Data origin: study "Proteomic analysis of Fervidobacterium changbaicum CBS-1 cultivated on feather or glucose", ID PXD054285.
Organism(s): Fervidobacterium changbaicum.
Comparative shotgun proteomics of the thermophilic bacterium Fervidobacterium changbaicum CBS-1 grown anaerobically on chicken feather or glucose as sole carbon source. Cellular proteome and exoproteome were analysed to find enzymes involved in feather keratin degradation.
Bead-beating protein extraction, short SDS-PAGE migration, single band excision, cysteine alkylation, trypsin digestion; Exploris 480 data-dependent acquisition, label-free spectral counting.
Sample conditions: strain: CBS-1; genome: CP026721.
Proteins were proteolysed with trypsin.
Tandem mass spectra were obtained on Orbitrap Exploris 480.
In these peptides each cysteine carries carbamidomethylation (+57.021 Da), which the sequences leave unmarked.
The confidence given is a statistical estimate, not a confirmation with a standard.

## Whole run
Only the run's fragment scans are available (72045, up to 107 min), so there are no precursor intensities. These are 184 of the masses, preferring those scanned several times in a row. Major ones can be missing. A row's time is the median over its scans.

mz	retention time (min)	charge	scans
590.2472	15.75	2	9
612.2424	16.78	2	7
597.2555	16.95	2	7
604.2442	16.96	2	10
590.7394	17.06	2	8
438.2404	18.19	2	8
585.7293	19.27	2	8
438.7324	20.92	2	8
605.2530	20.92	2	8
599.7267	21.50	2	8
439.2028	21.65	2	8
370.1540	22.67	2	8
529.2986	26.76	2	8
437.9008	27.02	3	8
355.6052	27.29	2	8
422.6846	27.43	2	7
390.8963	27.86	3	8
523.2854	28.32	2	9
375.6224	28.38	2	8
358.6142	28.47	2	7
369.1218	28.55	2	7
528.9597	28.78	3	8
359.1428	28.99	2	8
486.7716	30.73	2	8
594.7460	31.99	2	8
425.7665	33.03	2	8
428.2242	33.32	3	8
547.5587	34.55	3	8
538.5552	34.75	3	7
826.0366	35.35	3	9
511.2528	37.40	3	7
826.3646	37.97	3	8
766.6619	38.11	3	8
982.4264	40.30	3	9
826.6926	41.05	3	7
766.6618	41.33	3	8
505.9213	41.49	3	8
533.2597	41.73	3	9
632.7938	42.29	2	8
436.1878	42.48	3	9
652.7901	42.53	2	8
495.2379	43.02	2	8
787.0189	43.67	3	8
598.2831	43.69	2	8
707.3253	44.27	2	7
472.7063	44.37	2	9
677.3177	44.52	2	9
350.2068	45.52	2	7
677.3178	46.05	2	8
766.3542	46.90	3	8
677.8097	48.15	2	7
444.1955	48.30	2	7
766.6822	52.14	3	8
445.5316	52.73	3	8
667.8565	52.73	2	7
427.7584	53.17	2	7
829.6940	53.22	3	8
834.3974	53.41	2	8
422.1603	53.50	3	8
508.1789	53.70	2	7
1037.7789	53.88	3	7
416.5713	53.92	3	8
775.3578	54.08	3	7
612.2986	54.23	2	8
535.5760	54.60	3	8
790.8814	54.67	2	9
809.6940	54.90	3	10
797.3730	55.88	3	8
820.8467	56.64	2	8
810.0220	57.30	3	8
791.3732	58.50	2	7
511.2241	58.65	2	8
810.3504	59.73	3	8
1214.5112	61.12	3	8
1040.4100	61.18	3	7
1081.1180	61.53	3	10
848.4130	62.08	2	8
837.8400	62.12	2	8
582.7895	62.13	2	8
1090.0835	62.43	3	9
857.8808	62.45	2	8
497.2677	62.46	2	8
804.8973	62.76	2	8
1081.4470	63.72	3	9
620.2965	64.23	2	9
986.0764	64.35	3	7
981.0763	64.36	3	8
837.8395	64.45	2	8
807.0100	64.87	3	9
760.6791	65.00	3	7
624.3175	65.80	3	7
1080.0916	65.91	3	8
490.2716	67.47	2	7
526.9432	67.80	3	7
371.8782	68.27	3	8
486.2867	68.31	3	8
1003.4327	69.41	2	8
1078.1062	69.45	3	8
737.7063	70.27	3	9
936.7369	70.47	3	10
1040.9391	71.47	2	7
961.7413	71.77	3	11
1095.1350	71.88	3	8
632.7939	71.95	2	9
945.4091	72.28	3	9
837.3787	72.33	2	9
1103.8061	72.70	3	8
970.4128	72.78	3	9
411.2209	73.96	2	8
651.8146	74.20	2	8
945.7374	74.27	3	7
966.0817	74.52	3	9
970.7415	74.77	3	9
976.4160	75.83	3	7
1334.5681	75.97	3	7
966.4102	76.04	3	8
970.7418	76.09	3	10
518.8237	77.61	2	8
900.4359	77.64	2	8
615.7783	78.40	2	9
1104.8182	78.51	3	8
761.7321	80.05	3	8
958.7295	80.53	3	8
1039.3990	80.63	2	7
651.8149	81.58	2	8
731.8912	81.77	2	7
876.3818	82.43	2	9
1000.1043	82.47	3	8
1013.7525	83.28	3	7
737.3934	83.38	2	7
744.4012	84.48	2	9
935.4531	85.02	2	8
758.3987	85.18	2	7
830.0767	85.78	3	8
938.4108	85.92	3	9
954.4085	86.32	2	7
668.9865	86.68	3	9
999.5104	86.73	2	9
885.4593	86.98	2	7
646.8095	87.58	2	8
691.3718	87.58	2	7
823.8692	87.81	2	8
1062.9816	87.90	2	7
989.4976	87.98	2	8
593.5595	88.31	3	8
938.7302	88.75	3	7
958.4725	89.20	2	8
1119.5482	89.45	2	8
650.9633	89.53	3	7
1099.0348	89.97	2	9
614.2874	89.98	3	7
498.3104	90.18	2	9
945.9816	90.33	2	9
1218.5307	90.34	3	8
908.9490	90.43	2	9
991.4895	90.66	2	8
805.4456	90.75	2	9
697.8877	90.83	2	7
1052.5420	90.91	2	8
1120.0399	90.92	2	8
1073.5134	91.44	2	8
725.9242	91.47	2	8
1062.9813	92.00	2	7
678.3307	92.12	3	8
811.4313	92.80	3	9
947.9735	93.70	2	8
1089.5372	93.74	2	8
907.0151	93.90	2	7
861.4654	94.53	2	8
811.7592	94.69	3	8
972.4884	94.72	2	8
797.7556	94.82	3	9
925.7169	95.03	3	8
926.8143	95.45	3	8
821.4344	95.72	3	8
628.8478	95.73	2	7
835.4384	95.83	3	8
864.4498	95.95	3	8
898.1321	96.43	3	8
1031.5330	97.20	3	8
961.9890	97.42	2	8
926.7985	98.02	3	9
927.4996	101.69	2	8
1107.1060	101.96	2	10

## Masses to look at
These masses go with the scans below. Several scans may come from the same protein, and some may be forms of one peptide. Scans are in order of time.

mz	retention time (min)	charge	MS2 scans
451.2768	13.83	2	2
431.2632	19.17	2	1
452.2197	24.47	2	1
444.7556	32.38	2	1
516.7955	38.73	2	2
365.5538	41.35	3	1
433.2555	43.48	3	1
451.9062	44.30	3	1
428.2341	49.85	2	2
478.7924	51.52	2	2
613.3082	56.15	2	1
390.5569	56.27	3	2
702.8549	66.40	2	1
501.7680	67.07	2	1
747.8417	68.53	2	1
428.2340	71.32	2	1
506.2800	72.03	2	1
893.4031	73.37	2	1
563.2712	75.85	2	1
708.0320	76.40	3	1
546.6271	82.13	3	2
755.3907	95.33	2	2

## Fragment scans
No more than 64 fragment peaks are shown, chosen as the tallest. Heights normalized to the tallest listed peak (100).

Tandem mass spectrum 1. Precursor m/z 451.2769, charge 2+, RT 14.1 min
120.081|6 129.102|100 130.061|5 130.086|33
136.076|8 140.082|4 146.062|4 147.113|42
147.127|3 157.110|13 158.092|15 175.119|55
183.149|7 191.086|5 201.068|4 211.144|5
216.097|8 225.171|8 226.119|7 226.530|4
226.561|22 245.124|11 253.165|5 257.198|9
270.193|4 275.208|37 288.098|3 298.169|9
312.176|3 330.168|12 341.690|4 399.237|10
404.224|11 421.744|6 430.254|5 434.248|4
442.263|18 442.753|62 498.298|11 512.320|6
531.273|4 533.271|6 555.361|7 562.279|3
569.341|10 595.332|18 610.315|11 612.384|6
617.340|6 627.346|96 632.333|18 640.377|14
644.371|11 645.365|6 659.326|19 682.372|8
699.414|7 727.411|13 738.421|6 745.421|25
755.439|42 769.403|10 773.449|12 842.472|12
Assignments:
- 147.113: y1 +K
- 275.208: y2 +K
- 270.193: b2 +RL
- 399.237: b3 +E
- 512.320: b4 +L
- 627.346: b5 +D
- 755.439: b6 +K
- 129.102: y1-H2O
- 130.086: y1-NH3
- 257.198: y2-H2O
- 253.165: b2-NH3
- 610.315: b5-NH3
- 738.421: b6-NH3
Assignment: RLELDKK (prob. 0.50); alternatively RLEIDKK (prob. 0.50)
These differ only by I and L, which have the same mass.
Protein: ABC transporter substrate-binding protein (CBS1_01965, A0ABX5QQA2)

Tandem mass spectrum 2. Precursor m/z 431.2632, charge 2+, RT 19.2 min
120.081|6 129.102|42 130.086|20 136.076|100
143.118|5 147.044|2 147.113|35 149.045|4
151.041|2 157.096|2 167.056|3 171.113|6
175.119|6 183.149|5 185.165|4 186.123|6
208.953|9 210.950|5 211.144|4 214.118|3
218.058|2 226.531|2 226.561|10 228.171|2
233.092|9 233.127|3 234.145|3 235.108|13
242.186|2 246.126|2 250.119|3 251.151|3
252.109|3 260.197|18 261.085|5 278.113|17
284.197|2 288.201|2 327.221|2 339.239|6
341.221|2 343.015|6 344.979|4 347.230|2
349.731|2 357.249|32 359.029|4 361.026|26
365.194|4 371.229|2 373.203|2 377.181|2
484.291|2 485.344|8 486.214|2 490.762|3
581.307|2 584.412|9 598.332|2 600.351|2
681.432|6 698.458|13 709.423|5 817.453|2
Assignments:
- 147.113: y1 +K
- 260.197: y2 +L
- 357.249: y3 +P
- 485.344: y4 +K
- 584.412: y5 +V
- 698.458: y6 +N
- 349.731: y6 2+
- 278.113: b2 +YN
- 377.181: b3 +V
- 129.102: y1-H2O
- 130.086: y1-NH3
- 242.186: y2-H2O
- 339.239: y3-H2O
- 284.197: y5-NH3 2+
- 681.432: y6-NH3
- 341.221: y6-NH3 2+
- 261.085: b2-NH3
- 250.119: a2
- 183.149: int. PL-CO
- 186.123: int. NV-CO
- 211.144: int. PL
- 214.118: int. NV
- 228.171: int. VK
- 136.076: imm Y
Assignment: YNVKPLK (prob. 0.99)
Protein: ABC transporter substrate-binding protein (CBS1_01965, A0ABX5QQA2)

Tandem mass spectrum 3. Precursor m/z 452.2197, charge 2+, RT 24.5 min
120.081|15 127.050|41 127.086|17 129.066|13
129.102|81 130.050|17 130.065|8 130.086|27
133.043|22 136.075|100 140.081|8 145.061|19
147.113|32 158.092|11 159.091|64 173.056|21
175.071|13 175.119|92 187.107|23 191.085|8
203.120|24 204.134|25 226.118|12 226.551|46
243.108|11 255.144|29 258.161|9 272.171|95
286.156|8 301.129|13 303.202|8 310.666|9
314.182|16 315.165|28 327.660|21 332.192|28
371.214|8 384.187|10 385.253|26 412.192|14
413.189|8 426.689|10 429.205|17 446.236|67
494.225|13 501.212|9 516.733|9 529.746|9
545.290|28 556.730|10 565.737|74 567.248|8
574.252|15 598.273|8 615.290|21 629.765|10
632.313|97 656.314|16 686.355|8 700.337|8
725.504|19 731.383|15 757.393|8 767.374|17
Assignments:
- 147.113: y1 +K
- 204.134: y2 +G
- 332.192: y3 +Q
- 446.236: y4 +N
- 632.313: y5 +W
- 731.383: y6 +V
- 173.056: b2 +GD
- 129.102: y1-H2O
- 130.086: y1-NH3
- 187.107: y2-NH3
- 314.182: y3-H2O
- 315.165: y3-NH3
- 429.205: y4-NH3
- 615.290: y5-NH3
- 145.061: a2
- 159.091: imm W
Assignment: GDVWNQGK (prob. 0.99)
Protein: ABC transporter substrate-binding protein (CBS1_01965, A0ABX5QQA2)

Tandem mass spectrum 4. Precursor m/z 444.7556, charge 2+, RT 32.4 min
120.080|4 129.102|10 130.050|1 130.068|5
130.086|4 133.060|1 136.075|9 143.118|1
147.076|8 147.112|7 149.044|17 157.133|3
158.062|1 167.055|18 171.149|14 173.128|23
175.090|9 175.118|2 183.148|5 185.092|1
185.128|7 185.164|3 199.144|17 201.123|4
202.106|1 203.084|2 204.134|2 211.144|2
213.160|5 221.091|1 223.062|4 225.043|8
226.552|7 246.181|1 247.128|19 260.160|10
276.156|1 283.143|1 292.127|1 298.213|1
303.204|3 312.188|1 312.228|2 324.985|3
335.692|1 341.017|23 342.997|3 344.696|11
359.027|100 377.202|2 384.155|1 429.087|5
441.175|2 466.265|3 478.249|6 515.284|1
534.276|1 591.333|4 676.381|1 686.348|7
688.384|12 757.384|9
Assignments:
- 147.112: y1 +K
- 276.156: y2 +E
- 377.202: y3 +T
- 478.249: y4 +T
- 591.333: y5 +L
- 688.384: y6 +P
- 344.696: y6 2+
- 201.123: b2 +SL
- 129.102: y1-H2O
- 130.086: y1-NH3
- 335.692: y6-H2O 2+
- 173.128: a2
Assignment: SLPLTTEK (prob. 0.90)
Protein: ABC transporter substrate-binding protein (CBS1_01965, A0ABX5QQA2)

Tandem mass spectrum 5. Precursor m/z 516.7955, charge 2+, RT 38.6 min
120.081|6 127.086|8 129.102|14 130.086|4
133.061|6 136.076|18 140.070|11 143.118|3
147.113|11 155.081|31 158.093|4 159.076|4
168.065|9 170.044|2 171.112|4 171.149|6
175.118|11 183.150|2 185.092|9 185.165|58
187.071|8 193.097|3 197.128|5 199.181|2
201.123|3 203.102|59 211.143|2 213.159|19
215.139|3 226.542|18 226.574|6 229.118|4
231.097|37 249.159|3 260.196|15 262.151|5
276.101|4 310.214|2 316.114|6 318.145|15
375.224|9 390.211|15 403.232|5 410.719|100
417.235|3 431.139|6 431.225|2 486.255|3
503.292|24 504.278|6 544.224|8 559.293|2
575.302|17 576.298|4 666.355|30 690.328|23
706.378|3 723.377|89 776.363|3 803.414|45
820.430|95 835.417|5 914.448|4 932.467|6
Assignments:
- 175.118: y1 +R
- 262.151: y2 +S
- 390.211: y3 +Q
- 503.292: y4 +I
- 666.355: y5 +Y
- 723.377: y6 +G
- 820.430: y7 +P
- 410.719: y7 2+
- 213.159: b2 +IV
- 310.214: b3 +P
- 158.093: y1-NH3
- 185.165: a2
- 127.086: int. PG-CO
- 155.081: int. PG
- 197.128: int. VP
- 318.145: int. PGY
- 431.225: int. PGYI
- 136.076: imm Y
Assignment: IVPGYIQSR (prob. 0.99)
Protein: ABC transporter substrate-binding protein (CBS1_01965, A0ABX5QQA2)

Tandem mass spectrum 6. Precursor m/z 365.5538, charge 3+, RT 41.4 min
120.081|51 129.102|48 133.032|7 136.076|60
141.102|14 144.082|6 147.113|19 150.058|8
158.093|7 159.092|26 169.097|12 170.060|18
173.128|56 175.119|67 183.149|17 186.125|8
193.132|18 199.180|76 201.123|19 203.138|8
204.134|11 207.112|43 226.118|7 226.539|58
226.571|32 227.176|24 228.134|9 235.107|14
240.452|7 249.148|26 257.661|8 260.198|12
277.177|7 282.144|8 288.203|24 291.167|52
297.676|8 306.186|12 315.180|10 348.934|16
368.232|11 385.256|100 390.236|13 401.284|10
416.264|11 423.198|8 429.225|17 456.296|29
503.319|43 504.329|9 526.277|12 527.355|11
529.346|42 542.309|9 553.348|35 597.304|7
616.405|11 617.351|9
Assignments:
- 175.119: y1 +R
- 288.203: y2 +I
- 385.256: y3 +P
- 193.132: y3 2+
- 456.296: y4 +A
- 553.348: y5 +P
- 277.177: y5 2+
- 315.180: b2 +WK
- 158.093: b2 2+
- 429.225: b3 +N
- 542.309: b4 +I
- 368.232: y3-NH3
- 159.092: imm W
Assignment: WKNIPAPIR (prob. 0.80); alternatively WKNIPAPLR (prob. 0.15)
These differ only by I and L, which have the same mass.
Protein: ABC transporter substrate-binding protein (CBS1_01965, A0ABX5QQA2)

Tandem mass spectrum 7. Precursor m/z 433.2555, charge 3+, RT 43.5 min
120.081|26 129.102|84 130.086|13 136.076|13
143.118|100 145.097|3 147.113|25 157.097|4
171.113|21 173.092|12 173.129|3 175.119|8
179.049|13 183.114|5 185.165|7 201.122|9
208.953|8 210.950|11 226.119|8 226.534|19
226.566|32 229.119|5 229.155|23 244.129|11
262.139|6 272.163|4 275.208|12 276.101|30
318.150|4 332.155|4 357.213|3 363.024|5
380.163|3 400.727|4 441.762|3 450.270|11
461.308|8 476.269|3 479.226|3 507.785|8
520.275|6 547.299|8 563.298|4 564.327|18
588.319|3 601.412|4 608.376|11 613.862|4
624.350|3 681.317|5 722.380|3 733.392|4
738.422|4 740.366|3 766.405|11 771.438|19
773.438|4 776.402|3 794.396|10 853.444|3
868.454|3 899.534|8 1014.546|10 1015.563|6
Assignments:
- 147.113: y1 +K
- 275.208: y2 +K
- 461.308: y4 +SV
- 608.376: y5 +F
- 771.438: y6 +Y
- 899.534: y7 +K
- 450.270: y7 2+
- 507.785: y8 2+ +D
- 564.327: y9 2+ +L
- 613.862: y10 2+ +V
- 171.113: b2 +AV
- 129.102: y1-H2O
- 130.086: y1-NH3
- 441.762: y7-NH3 2+
- 143.118: a2
- 201.122: int. LD-CO
- 229.119: int. LD
- 244.129: int. DK
- 357.213: int. LDK
- 520.275: int. LDKY
- 120.081: imm F
- 136.076: imm Y
Assignment: AVLDKYFSVKK (prob. 0.99)
Protein: ABC transporter substrate-binding protein (CBS1_01965, A0ABX5QQA2)

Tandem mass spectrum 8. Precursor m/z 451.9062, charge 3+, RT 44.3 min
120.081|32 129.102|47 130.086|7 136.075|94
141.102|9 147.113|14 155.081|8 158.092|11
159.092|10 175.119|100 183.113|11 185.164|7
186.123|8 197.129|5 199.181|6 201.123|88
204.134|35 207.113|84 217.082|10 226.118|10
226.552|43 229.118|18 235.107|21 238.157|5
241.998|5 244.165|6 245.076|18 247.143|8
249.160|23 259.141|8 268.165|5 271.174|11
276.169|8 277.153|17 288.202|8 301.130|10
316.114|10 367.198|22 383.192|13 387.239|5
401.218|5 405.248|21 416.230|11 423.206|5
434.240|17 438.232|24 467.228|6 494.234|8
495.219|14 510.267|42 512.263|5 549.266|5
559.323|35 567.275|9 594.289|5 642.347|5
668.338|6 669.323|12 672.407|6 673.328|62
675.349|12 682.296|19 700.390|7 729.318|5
Assignments:
- 147.113: y1 +K
- 204.134: y2 +G
- 367.198: y3 +Y
- 438.232: y4 +A
- 567.275: y5 +E
- 682.296: y6 +D
- 405.248: b3 +KLY
- 559.323: b5 +PG
- 672.407: b6 +L
- 129.102: y1-H2O
- 130.086: y1-NH3
- 186.123: y2-H2O
- 549.266: y5-H2O
- 387.239: b3-H2O
- 268.165: int. PGL
- 316.114: int. DEA
- 383.192: int. PGLD
- 136.075: imm Y
Assignment: KLYPGLDEAYGK (prob. 0.99)
Protein: ABC transporter substrate-binding protein (CBS1_01965, A0ABX5QQA2)

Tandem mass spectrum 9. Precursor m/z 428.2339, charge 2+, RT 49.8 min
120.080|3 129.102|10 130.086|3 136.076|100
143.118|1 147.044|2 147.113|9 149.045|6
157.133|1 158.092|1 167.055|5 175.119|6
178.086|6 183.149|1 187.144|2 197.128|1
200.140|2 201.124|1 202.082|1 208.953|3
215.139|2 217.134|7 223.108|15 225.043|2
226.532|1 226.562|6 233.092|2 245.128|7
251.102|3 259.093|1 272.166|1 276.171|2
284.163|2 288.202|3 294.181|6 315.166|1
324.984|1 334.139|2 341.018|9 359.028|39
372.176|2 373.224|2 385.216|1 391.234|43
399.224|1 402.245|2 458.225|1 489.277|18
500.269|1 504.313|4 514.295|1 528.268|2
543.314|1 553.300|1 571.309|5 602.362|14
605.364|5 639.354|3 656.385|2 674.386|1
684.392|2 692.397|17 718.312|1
Assignments:
- 147.113: y1 +K
- 294.181: y2 +F
- 391.234: y3 +P
- 504.313: y4 +L
- 605.364: y5 +T
- 692.397: y6 +S
- 251.102: b2 +YS
- 129.102: y1-H2O
- 130.086: y1-NH3
- 276.171: y2-H2O
- 373.224: y3-H2O
- 674.386: y6-H2O
- 233.092: b2-H2O
- 334.139: b3-H2O
- 223.108: a2
- 187.144: int. TL-CO
- 197.128: int. TL-H2O
- 215.139: int. TL
- 217.134: int. PF-CO
- 245.128: int. PF
- 399.224: int. STLP
- 120.080: imm F
- 136.076: imm Y
Assignment: YSTLPFK (prob. 0.99)
Protein: ABC transporter substrate-binding protein (CBS1_01965, A0ABX5QQA2)

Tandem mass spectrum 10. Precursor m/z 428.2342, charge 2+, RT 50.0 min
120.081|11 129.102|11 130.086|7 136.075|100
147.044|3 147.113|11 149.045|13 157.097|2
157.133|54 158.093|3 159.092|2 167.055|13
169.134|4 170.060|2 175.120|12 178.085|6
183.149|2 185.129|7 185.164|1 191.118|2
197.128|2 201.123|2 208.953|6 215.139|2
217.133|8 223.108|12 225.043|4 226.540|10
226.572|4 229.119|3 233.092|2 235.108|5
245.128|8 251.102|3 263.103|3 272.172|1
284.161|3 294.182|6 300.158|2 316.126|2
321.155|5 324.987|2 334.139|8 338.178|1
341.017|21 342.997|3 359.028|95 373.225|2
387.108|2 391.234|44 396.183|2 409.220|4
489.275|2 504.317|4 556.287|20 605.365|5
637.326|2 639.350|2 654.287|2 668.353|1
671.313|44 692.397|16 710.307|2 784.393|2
Same precursor as scan 9 and at about the same time. Recurring here: scan 9's b2, y1, y2, y3, y4, y5 and y6.
Assignments:
- 147.113: y1 +K
- 294.182: y2 +F
- 391.234: y3 +P
- 504.317: y4 +L
- 605.365: y5 +T
- 692.397: y6 +S
- 251.102: b2 +YS
- 129.102: y1-H2O
- 130.086: y1-NH3
- 373.225: y3-H2O
- 233.092: b2-H2O
- 334.139: b3-H2O
- 223.108: a2
- 120.081: imm F
- 136.075: imm Y
Assignment: YSTLPFK (prob. 0.99)
Protein: ABC transporter substrate-binding protein (CBS1_01965, A0ABX5QQA2)

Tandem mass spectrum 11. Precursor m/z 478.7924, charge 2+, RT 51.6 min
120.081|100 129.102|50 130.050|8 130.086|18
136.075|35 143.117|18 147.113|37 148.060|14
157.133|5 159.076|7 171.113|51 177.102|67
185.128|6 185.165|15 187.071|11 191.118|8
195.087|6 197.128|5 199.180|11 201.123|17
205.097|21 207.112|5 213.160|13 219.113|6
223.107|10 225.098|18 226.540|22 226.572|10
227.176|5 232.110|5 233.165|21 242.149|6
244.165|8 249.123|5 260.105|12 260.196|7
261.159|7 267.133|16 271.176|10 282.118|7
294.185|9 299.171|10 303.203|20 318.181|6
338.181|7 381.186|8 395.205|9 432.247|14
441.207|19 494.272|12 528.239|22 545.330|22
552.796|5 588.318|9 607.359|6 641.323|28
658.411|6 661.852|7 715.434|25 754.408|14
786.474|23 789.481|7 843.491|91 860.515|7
Assignments:
- 147.113: y1 +K
- 303.203: y3 +GV
- 432.247: y4 +E
- 545.330: y5 +I
- 658.411: y6 +I
- 715.434: y7 +G
- 786.474: y8 +A
- 843.491: y9 +G
- 171.113: b2 +IG
- 242.149: b3 +A
- 299.171: b4 +G
- 129.102: y1-H2O
- 130.086: y1-NH3
- 143.117: a2
- 271.176: a4
Assignment: IGAGIIEGVK (prob. 0.99)
Protein: ABC transporter substrate-binding protein (CBS1_01965, A0ABX5QQA2)

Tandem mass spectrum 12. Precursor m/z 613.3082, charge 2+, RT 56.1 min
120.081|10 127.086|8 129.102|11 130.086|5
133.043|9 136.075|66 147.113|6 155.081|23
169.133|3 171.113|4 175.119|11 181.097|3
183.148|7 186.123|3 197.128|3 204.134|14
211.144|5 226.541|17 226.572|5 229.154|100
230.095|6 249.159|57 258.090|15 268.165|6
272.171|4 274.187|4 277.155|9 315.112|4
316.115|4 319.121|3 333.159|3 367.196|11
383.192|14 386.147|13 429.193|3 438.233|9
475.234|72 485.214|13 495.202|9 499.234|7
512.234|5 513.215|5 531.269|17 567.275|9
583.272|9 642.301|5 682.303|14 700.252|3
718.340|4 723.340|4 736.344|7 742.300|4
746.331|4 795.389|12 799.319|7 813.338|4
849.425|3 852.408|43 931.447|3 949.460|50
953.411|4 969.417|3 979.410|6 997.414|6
Relative to scan 8, the neutral mass is about 128.09 Da lighter. Shared peaks include that scan's y1, y2, y3, y4, y5 and y6. Moved by the same mass: that scan's b3 to 277.155 (b2 here).
Assignments:
- 147.113: y1 +K
- 204.134: y2 +G
- 367.196: y3 +Y
- 438.233: y4 +A
- 567.275: y5 +E
- 682.303: y6 +D
- 795.389: y7 +L
- 852.408: y8 +G
- 949.460: y9 +P
- 475.234: y9 2+
- 277.155: b2 +LY
- 129.102: y1-H2O
- 130.086: y1-NH3
- 186.123: y2-H2O
- 931.447: y9-H2O
- 249.159: a2
- 127.086: int. PG-CO
- 155.081: int. PG
- 171.113: int. GL
- 268.165: int. PGL
- 316.115: int. DEA
- 383.192: int. PGLD
- 512.234: int. PGLDE
- 583.272: int. PGLDEA
- 136.075: imm Y
Assignment: LYPGLDEAYGK (prob. 0.99)
Protein: ABC transporter substrate-binding protein (CBS1_01965, A0ABX5QQA2)

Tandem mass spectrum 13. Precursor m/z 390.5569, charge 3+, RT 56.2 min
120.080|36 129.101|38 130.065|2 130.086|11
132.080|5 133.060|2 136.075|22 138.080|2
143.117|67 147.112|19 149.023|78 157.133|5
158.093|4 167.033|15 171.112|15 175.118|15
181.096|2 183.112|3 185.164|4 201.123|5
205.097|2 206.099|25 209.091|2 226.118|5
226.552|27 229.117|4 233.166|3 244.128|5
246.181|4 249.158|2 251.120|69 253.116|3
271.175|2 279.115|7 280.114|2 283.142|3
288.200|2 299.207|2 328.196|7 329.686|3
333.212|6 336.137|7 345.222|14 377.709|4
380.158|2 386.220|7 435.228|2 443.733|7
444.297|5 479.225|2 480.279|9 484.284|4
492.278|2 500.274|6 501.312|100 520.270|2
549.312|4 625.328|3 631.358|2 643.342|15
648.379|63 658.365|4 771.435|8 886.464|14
Compared with scan 7, the neutral mass is about 128.10 Da lighter. The peaks in common include scan 7's b2 and y1. Moved by the same mass, divided by the ion's charge: scan 7's y4 to 333.212 (y3 here), y5 to 480.279 (y4 here), y6 to 643.342 (y5 here), y7 to 771.435 (y6 here), y7 2+ to 386.220 (y6 2+ here).
Assignments:
- 147.112: y1 +K
- 246.181: y2 +V
- 333.212: y3 +S
- 480.279: y4 +F
- 643.342: y5 +Y
- 771.435: y6 +K
- 386.220: y6 2+
- 886.464: y7 +D
- 443.733: y7 2+
- 500.274: y8 2+ +L
- 171.112: b2 +AV
- 129.101: y1-H2O
- 130.086: y1-NH3
- 625.328: y5-H2O
- 377.709: y6-NH3 2+
- 143.117: a2
- 520.270: int. LDKY
- 120.080: imm F
- 136.075: imm Y
Assignment: AVLDKYFSVK (prob. 0.99)
Protein: ABC transporter substrate-binding protein (CBS1_01965, A0ABX5QQA2)
Probably co-isolated: MFGVGIR [z=2] - y1 175.118, b2 279.115, y2 288.200, b3 336.137, y3 345.222, y5 501.312, y6 648.379

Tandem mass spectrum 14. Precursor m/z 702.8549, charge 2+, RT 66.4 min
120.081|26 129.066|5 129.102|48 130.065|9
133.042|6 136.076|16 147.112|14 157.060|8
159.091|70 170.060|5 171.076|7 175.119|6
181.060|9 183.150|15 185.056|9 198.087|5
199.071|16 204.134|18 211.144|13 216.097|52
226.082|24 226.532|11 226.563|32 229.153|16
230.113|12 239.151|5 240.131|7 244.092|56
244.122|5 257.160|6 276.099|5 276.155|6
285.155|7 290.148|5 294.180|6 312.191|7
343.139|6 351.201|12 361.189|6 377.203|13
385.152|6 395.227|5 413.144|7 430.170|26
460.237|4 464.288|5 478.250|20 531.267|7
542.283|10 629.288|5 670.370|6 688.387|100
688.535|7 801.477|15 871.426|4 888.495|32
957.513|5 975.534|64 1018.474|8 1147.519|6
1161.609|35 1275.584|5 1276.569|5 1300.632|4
Compared with scan 4, the neutral mass is about 516.20 Da heavier. The peaks in common include that scan's y1, y2, y3, y4 and y6.
Assignments:
- 147.112: y1 +K
- 276.155: y2 +E
- 377.203: y3 +T
- 478.250: y4 +T
- 688.387: y6 +PL
- 801.477: y7 +L
- 888.495: y8 +S
- 975.534: y9 +S
- 1161.609: y10 +W
- 244.092: b2 +NE
- 430.170: b3 +W
- 129.102: y1-H2O
- 460.237: y4-H2O
- 670.370: y6-H2O
- 226.082: b2-H2O
- 413.144: b3-NH3
- 216.097: a2
- 183.150: int. LP-CO
- 211.144: int. LP
- 294.180: int. PLT-H2O
- 312.191: int. PLT
- 542.283: int. PLTTE
- 159.091: imm W
Assignment: NEWSSLPLTTEK (prob. 0.99)
Protein: ABC transporter substrate-binding protein (CBS1_01965, A0ABX5QQA2)

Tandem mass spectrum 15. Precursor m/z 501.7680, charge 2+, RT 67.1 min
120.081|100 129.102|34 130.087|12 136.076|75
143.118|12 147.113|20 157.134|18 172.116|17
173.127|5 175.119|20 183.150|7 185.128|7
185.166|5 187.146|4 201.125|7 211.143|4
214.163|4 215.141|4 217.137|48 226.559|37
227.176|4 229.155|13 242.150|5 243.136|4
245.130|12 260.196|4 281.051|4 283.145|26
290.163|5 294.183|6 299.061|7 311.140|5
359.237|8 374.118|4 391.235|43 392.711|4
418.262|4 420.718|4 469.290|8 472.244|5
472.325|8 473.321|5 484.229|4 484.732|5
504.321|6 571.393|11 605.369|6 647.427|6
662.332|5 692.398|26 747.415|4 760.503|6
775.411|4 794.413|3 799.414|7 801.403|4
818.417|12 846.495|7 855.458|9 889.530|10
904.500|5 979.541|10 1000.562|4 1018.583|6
Relative to scan 10, the neutral mass is about 147.07 Da heavier. Recurring here: that scan's y1, y2, y3, y4, y5 and y6.
Assignments:
- 147.113: y1 +K
- 294.183: y2 +F
- 391.235: y3 +P
- 504.321: y4 +L
- 605.369: y5 +T
- 692.398: y6 +S
- 855.458: y7 +Y
- 311.140: b2 +FY
- 129.102: y1-H2O
- 130.087: y1-NH3
- 283.145: a2
- 183.150: int. LP-CO
- 187.146: int. TL-CO
- 211.143: int. LP
- 215.141: int. TL
- 245.130: int. PF
- 120.081: imm F
- 136.076: imm Y
Assignment: FYSTLPFK (prob. 0.99)
Protein: ABC transporter substrate-binding protein (CBS1_01965, A0ABX5QQA2)

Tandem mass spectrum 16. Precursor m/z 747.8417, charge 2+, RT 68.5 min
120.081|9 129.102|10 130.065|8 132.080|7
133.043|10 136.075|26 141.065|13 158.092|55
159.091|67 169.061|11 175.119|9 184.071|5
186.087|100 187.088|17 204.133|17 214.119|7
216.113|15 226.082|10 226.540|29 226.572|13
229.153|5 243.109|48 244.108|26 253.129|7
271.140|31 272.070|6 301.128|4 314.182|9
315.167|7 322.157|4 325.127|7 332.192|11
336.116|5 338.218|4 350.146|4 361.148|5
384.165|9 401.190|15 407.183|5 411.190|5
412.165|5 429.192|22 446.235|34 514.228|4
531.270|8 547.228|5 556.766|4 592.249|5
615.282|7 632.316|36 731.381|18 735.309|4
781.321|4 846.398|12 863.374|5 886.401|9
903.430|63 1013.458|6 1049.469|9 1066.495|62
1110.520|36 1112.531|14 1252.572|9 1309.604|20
Compared with scan 3, the neutral mass is about 591.24 Da heavier. The peaks in common include scan 3's y2, y3, y4, y5 and y6.
Assignments:
- 204.133: y2 +GK
- 332.192: y3 +Q
- 446.235: y4 +N
- 632.316: y5 +W
- 731.381: y6 +V
- 903.430: y8 +GD
- 1066.495: y9 +Y
- 1252.572: y10 +W
- 1309.604: y11 +G
- 186.087: b2 +NA
- 243.109: b3 +G
- 592.249: b5 +WY
- 863.374: b8 +GDV
- 129.102: y1-H2O
- 314.182: y3-H2O
- 315.167: y3-NH3
- 615.282: y5-NH3
- 886.401: y8-NH3
- 1049.469: y9-NH3
- 169.061: b2-NH3
- 226.082: b3-NH3
- 158.092: a2
- 216.113: int. GW-CO
- 244.108: int. GW
- 301.128: int. WN
- 336.116: int. YGD
- 136.075: imm Y
- 159.091: imm W
Assignment: NAGWYGDVWNQGK (prob. 0.99)
Protein: ABC transporter substrate-binding protein (CBS1_01965, A0ABX5QQA2)

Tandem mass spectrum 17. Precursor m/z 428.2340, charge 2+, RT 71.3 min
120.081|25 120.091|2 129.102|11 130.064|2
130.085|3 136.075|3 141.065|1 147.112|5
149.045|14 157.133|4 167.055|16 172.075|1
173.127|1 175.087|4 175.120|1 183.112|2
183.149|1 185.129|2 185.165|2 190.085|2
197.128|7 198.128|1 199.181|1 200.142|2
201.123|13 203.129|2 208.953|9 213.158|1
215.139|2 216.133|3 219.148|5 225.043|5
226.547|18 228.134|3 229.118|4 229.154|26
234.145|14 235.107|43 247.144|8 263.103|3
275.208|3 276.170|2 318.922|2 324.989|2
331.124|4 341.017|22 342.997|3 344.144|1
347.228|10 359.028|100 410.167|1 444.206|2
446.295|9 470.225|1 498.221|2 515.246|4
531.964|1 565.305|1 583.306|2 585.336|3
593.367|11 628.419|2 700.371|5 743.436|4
Assignments:
- 147.112: y1 +K
- 234.145: y2 +S
- 347.228: y3 +I
- 446.295: y4 +V
- 593.367: y5 +F
- 263.103: b2 +DF
- 410.167: b3 +F
- 129.102: y1-H2O
- 130.085: y1-NH3
- 216.133: y2-H2O
- 215.139: y4-NH3 2+
- 235.107: a2
- 120.081: imm F
Assignment: DFFVISK (prob. 0.98)
Protein: ABC transporter substrate-binding protein (CBS1_01965, A0ABX5QQA2)

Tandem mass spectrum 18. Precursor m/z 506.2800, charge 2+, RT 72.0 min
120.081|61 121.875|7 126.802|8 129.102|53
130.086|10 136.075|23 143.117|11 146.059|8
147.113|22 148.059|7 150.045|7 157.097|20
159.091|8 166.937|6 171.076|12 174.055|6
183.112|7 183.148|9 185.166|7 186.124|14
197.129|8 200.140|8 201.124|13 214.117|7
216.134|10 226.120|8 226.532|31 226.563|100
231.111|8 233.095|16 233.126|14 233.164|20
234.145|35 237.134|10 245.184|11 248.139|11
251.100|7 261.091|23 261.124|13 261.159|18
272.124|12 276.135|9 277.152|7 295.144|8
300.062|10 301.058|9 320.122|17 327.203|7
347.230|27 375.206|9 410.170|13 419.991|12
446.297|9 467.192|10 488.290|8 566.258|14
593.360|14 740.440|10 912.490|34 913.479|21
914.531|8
Against scan 17, the neutral mass is about 156.09 Da heavier. The peaks in common include scan 17's y1, y2, y3, y4 and y5. Moved by the same mass: scan 17's b3 to 566.258 (b5 here).
Assignments:
- 147.113: y1 +K
- 234.145: y2 +S
- 347.230: y3 +I
- 446.297: y4 +V
- 593.360: y5 +F
- 740.440: y6 +F
- 912.490: y8 +GD
- 157.097: b2 +VG
- 272.124: b3 +D
- 566.258: b5 +FF
- 130.086: y1-NH3
- 216.134: y2-H2O
- 129.102: a2
- 320.122: int. GDF
- 410.170: int. DFF
- 467.192: int. GDFF
- 120.081: imm F
Assignment: VGDFFVISK (prob. 0.99)
Protein: ABC transporter substrate-binding protein (CBS1_01965, A0ABX5QQA2)

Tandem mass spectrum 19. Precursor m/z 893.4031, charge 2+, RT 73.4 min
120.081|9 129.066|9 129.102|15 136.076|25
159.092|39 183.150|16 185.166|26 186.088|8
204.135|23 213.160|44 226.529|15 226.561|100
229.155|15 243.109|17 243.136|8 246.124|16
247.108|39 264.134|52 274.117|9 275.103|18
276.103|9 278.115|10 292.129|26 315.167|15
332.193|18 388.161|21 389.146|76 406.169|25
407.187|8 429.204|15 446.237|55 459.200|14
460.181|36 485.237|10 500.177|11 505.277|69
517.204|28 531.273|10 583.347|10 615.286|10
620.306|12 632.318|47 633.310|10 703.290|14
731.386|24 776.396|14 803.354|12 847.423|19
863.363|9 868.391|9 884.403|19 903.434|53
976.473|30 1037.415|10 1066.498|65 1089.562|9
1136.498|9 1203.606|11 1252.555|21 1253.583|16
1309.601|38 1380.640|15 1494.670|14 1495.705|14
Compared with scan 16, this peptide measures about 291.12 Da heavier. Recurring here: scan 16's y2, y3, y4, y5, y6, y8, y9 and y11.
Assignments:
- 204.135: y2 +GK
- 332.193: y3 +Q
- 446.237: y4 +N
- 632.318: y5 +W
- 731.386: y6 +V
- 903.434: y8 +GD
- 1066.498: y9 +Y
- 1309.601: y11 +GW
- 1380.640: y12 +A
- 1494.670: y13 +N
- 292.129: b2 +QY
- 406.169: b3 +N
- 129.102: y1-H2O
- 315.167: y3-NH3
- 615.286: y5-NH3
- 274.117: b2-H2O
- 275.103: b2-NH3
- 388.161: b3-H2O
- 389.146: b3-NH3
- 459.200: b4-H2O
- 460.181: b4-NH3
- 517.204: b5-NH3
- 703.290: b6-NH3
- 1037.415: b9-H2O
- 264.134: a2
- 884.403: prec-H2O 2+
- 129.066: int. AG
- 186.088: int. NA
- 243.109: int. NQ
- 278.115: int. YN
- 136.076: imm Y
- 159.092: imm W
Assignment: QYNAGWYGDVWNQGK (prob. 0.99)
Protein: ABC transporter substrate-binding protein (CBS1_01965, A0ABX5QQA2)

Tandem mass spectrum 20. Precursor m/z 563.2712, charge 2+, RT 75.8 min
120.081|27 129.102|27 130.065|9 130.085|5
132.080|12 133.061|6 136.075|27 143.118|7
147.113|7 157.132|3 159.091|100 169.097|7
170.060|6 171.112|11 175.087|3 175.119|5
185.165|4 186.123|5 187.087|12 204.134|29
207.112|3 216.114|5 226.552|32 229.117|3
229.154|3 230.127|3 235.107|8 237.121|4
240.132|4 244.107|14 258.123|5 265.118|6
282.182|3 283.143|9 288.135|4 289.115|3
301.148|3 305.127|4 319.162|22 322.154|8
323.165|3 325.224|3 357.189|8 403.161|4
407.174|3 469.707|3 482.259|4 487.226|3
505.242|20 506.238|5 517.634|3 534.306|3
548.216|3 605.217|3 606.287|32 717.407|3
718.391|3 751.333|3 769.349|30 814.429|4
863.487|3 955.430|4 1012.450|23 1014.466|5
Assignments:
- 147.113: y1 +K
- 204.134: y2 +G
- 319.162: y3 +D
- 505.242: y4 +W
- 606.287: y5 +T
- 769.349: y6 +Y
- 955.430: y7 +W
- 1012.450: y8 +G
- 171.112: b2 +LG
- 357.189: b3 +W
- 129.102: y1-H2O
- 130.085: y1-NH3
- 186.123: y2-H2O
- 301.148: y3-H2O
- 487.226: y4-H2O
- 751.333: y6-H2O
- 469.707: y7-NH3 2+
- 143.118: a2
- 216.114: int. GW-CO
- 237.121: int. YT-CO
- 244.107: int. GW
- 265.118: int. YT
- 288.135: int. TW
- 403.161: int. TWD
- 136.075: imm Y
- 159.091: imm W
Assignment: LGWYTWDGK (prob. 0.99)
Protein: ABC transporter substrate-binding protein (CBS1_01965, A0ABX5QQA2)

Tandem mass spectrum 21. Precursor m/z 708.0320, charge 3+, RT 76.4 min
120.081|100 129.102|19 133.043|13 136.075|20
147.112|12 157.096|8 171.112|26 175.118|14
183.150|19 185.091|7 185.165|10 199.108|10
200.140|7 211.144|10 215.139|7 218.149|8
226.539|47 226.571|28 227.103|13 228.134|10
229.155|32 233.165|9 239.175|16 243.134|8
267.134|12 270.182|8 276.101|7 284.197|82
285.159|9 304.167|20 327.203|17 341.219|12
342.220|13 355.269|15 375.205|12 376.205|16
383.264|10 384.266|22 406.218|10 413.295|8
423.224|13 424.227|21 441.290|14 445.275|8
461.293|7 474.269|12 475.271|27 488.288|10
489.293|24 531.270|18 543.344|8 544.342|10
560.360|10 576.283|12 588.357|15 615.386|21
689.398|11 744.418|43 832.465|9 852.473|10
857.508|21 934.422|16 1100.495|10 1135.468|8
Assignments:
- 147.112: y1 +K
- 218.149: y2 +A
- 445.275: y4 +NI
- 544.342: y5 +V
- 615.386: y6 +A
- 744.418: y7 +E
- 857.508: y8 +I
- 934.422: b8
- 129.102: y1-H2O
- 200.140: y2-H2O
- 1100.495: b10-H2O
- 327.203: int. VNI
- 120.081: imm F
- 136.075: imm Y
Assignment: GKQYNLDDPSFIEAVNIAK (prob. 0.75); alternatively GKQYNLDDPSFLEAVNIAK (prob. 0.15)
These differ only by I and L, which have the same mass.
Protein: ABC transporter substrate-binding protein (CBS1_01965, A0ABX5QQA2)

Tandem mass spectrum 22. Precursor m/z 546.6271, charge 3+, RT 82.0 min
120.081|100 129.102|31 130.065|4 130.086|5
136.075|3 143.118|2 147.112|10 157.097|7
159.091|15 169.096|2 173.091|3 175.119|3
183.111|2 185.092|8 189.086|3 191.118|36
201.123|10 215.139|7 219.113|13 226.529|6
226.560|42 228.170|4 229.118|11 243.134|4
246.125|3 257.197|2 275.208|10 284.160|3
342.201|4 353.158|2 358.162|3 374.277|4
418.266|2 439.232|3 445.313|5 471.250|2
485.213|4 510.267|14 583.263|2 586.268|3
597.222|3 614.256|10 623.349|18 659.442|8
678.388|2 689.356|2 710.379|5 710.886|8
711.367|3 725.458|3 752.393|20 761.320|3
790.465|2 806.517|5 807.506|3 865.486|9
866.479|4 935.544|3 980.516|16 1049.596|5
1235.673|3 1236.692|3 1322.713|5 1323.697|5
Assignments:
- 147.112: y1 +K
- 275.208: y2 +K
- 374.277: y3 +V
- 445.313: y4 +A
- 659.442: y6 +LT
- 806.517: y7 +F
- 935.544: y8 +E
- 1049.596: y9 +N
- 1235.673: y10 +W
- 1322.713: y11 +S
- 710.379: y12 2+ +P
- 219.113: b2 +FA
- 129.102: y1-H2O
- 130.086: y1-NH3
- 257.197: y2-H2O
- 191.118: a2
- 157.097: int. PS-CO
- 169.096: int. AP
- 173.091: int. TA
- 185.092: int. PS
- 215.139: int. LT
- 228.170: int. VK
- 485.213: int. PSWN
- 614.256: int. PSWNE
- 761.320: int. PSWNEF
- 120.081: imm F
- 159.091: imm W
- 710.886: y12 2+ 13C
Assignment: FAPSWNEFLTAVKK (prob. 0.99)
Protein: ABC transporter substrate-binding protein (CBS1_01965, A0ABX5QQA2)

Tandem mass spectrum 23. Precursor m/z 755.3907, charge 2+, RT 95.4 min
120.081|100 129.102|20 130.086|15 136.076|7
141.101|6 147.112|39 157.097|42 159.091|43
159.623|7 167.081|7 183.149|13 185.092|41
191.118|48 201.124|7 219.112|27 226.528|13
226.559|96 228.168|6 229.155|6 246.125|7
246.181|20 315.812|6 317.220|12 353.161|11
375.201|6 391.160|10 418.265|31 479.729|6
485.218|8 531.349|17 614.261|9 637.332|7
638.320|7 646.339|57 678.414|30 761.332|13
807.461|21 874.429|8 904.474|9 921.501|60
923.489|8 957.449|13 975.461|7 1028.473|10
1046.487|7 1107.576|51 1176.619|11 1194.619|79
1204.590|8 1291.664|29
Compared with scan 22, this peptide measures about 128.09 Da lighter. Recurring here: scan 22's b2 and y1. Moved by the same mass: scan 22's y3 to 246.181 (y2 here), y4 to 317.220 (y3 here), y6 to 531.349 (y5 here), y7 to 678.414 (y6 here), y8 to 807.461 (y7 here).
Assignments:
- 147.112: y1 +K
- 246.181: y2 +V
- 317.220: y3 +A
- 418.265: y4 +T
- 531.349: y5 +L
- 678.414: y6 +F
- 807.461: y7 +E
- 921.501: y8 +N
- 1107.576: y9 +W
- 1194.619: y10 +S
- 1291.664: y11 +P
- 646.339: y11 2+
- 219.112: b2 +FA
- 129.102: y1-H2O
- 130.086: y1-NH3
- 229.155: y2-NH3
- 904.474: y8-NH3
- 637.332: y11-H2O 2+
- 191.118: a2
- 157.097: int. PS-CO
- 167.081: int. PS-H2O
- 185.092: int. PS
- 391.160: int. NEF
- 120.081: imm F
- 159.091: imm W
Assignment: FAPSWNEFLTAVK (prob. 0.99)
Protein: ABC transporter substrate-binding protein (CBS1_01965, A0ABX5QQA2)

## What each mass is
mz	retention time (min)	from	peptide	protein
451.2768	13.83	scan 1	RLELDKK (I or L uncertain)	ABC transporter substrate-binding protein (A0ABX5QQA2)
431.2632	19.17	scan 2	YNVKPLK	ABC transporter substrate-binding protein (A0ABX5QQA2)
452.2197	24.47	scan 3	GDVWNQGK	ABC transporter substrate-binding protein (A0ABX5QQA2)
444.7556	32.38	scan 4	SLPLTTEK	ABC transporter substrate-binding protein (A0ABX5QQA2)
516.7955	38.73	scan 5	IVPGYIQSR	ABC transporter substrate-binding protein (A0ABX5QQA2)
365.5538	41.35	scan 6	WKNIPAPIR (I or L uncertain)	ABC transporter substrate-binding protein (A0ABX5QQA2)
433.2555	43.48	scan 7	AVLDKYFSVKK	ABC transporter substrate-binding protein (A0ABX5QQA2)
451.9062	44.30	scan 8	KLYPGLDEAYGK	ABC transporter substrate-binding protein (A0ABX5QQA2)
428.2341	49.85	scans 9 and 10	YSTLPFK	ABC transporter substrate-binding protein (A0ABX5QQA2)
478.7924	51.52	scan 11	IGAGIIEGVK	ABC transporter substrate-binding protein (A0ABX5QQA2)
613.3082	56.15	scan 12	LYPGLDEAYGK	ABC transporter substrate-binding protein (A0ABX5QQA2)
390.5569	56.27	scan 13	AVLDKYFSVK	ABC transporter substrate-binding protein (A0ABX5QQA2)
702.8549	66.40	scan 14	NEWSSLPLTTEK	ABC transporter substrate-binding protein (A0ABX5QQA2)
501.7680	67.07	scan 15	FYSTLPFK	ABC transporter substrate-binding protein (A0ABX5QQA2)
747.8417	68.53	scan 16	NAGWYGDVWNQGK	ABC transporter substrate-binding protein (A0ABX5QQA2)
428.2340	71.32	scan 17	DFFVISK	ABC transporter substrate-binding protein (A0ABX5QQA2)
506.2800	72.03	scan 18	VGDFFVISK	ABC transporter substrate-binding protein (A0ABX5QQA2)
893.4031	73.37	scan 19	QYNAGWYGDVWNQGK	ABC transporter substrate-binding protein (A0ABX5QQA2)
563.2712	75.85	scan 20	LGWYTWDGK	ABC transporter substrate-binding protein (A0ABX5QQA2)
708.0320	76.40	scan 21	GKQYNLDDPSFIEAVNIAK (I or L uncertain)	ABC transporter substrate-binding protein (A0ABX5QQA2)
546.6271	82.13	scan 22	FAPSWNEFLTAVKK	ABC transporter substrate-binding protein (A0ABX5QQA2)
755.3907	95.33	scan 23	FAPSWNEFLTAVK	ABC transporter substrate-binding protein (A0ABX5QQA2)

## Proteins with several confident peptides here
- Scans 1, 2, 3, 4, 5, 6, 7, 8, 9, 10, 11, 12, 13, 14, 15, 16, 17, 18, 19, 20, 21, 22 and 23: 22 peptides of ABC transporter substrate-binding protein (CBS1_01965, A0ABX5QQA2). These scans cover residues 104-112, 143-163, 192-217, 236-250, 263-270, 284-292 and 317-376 of its 434 residues.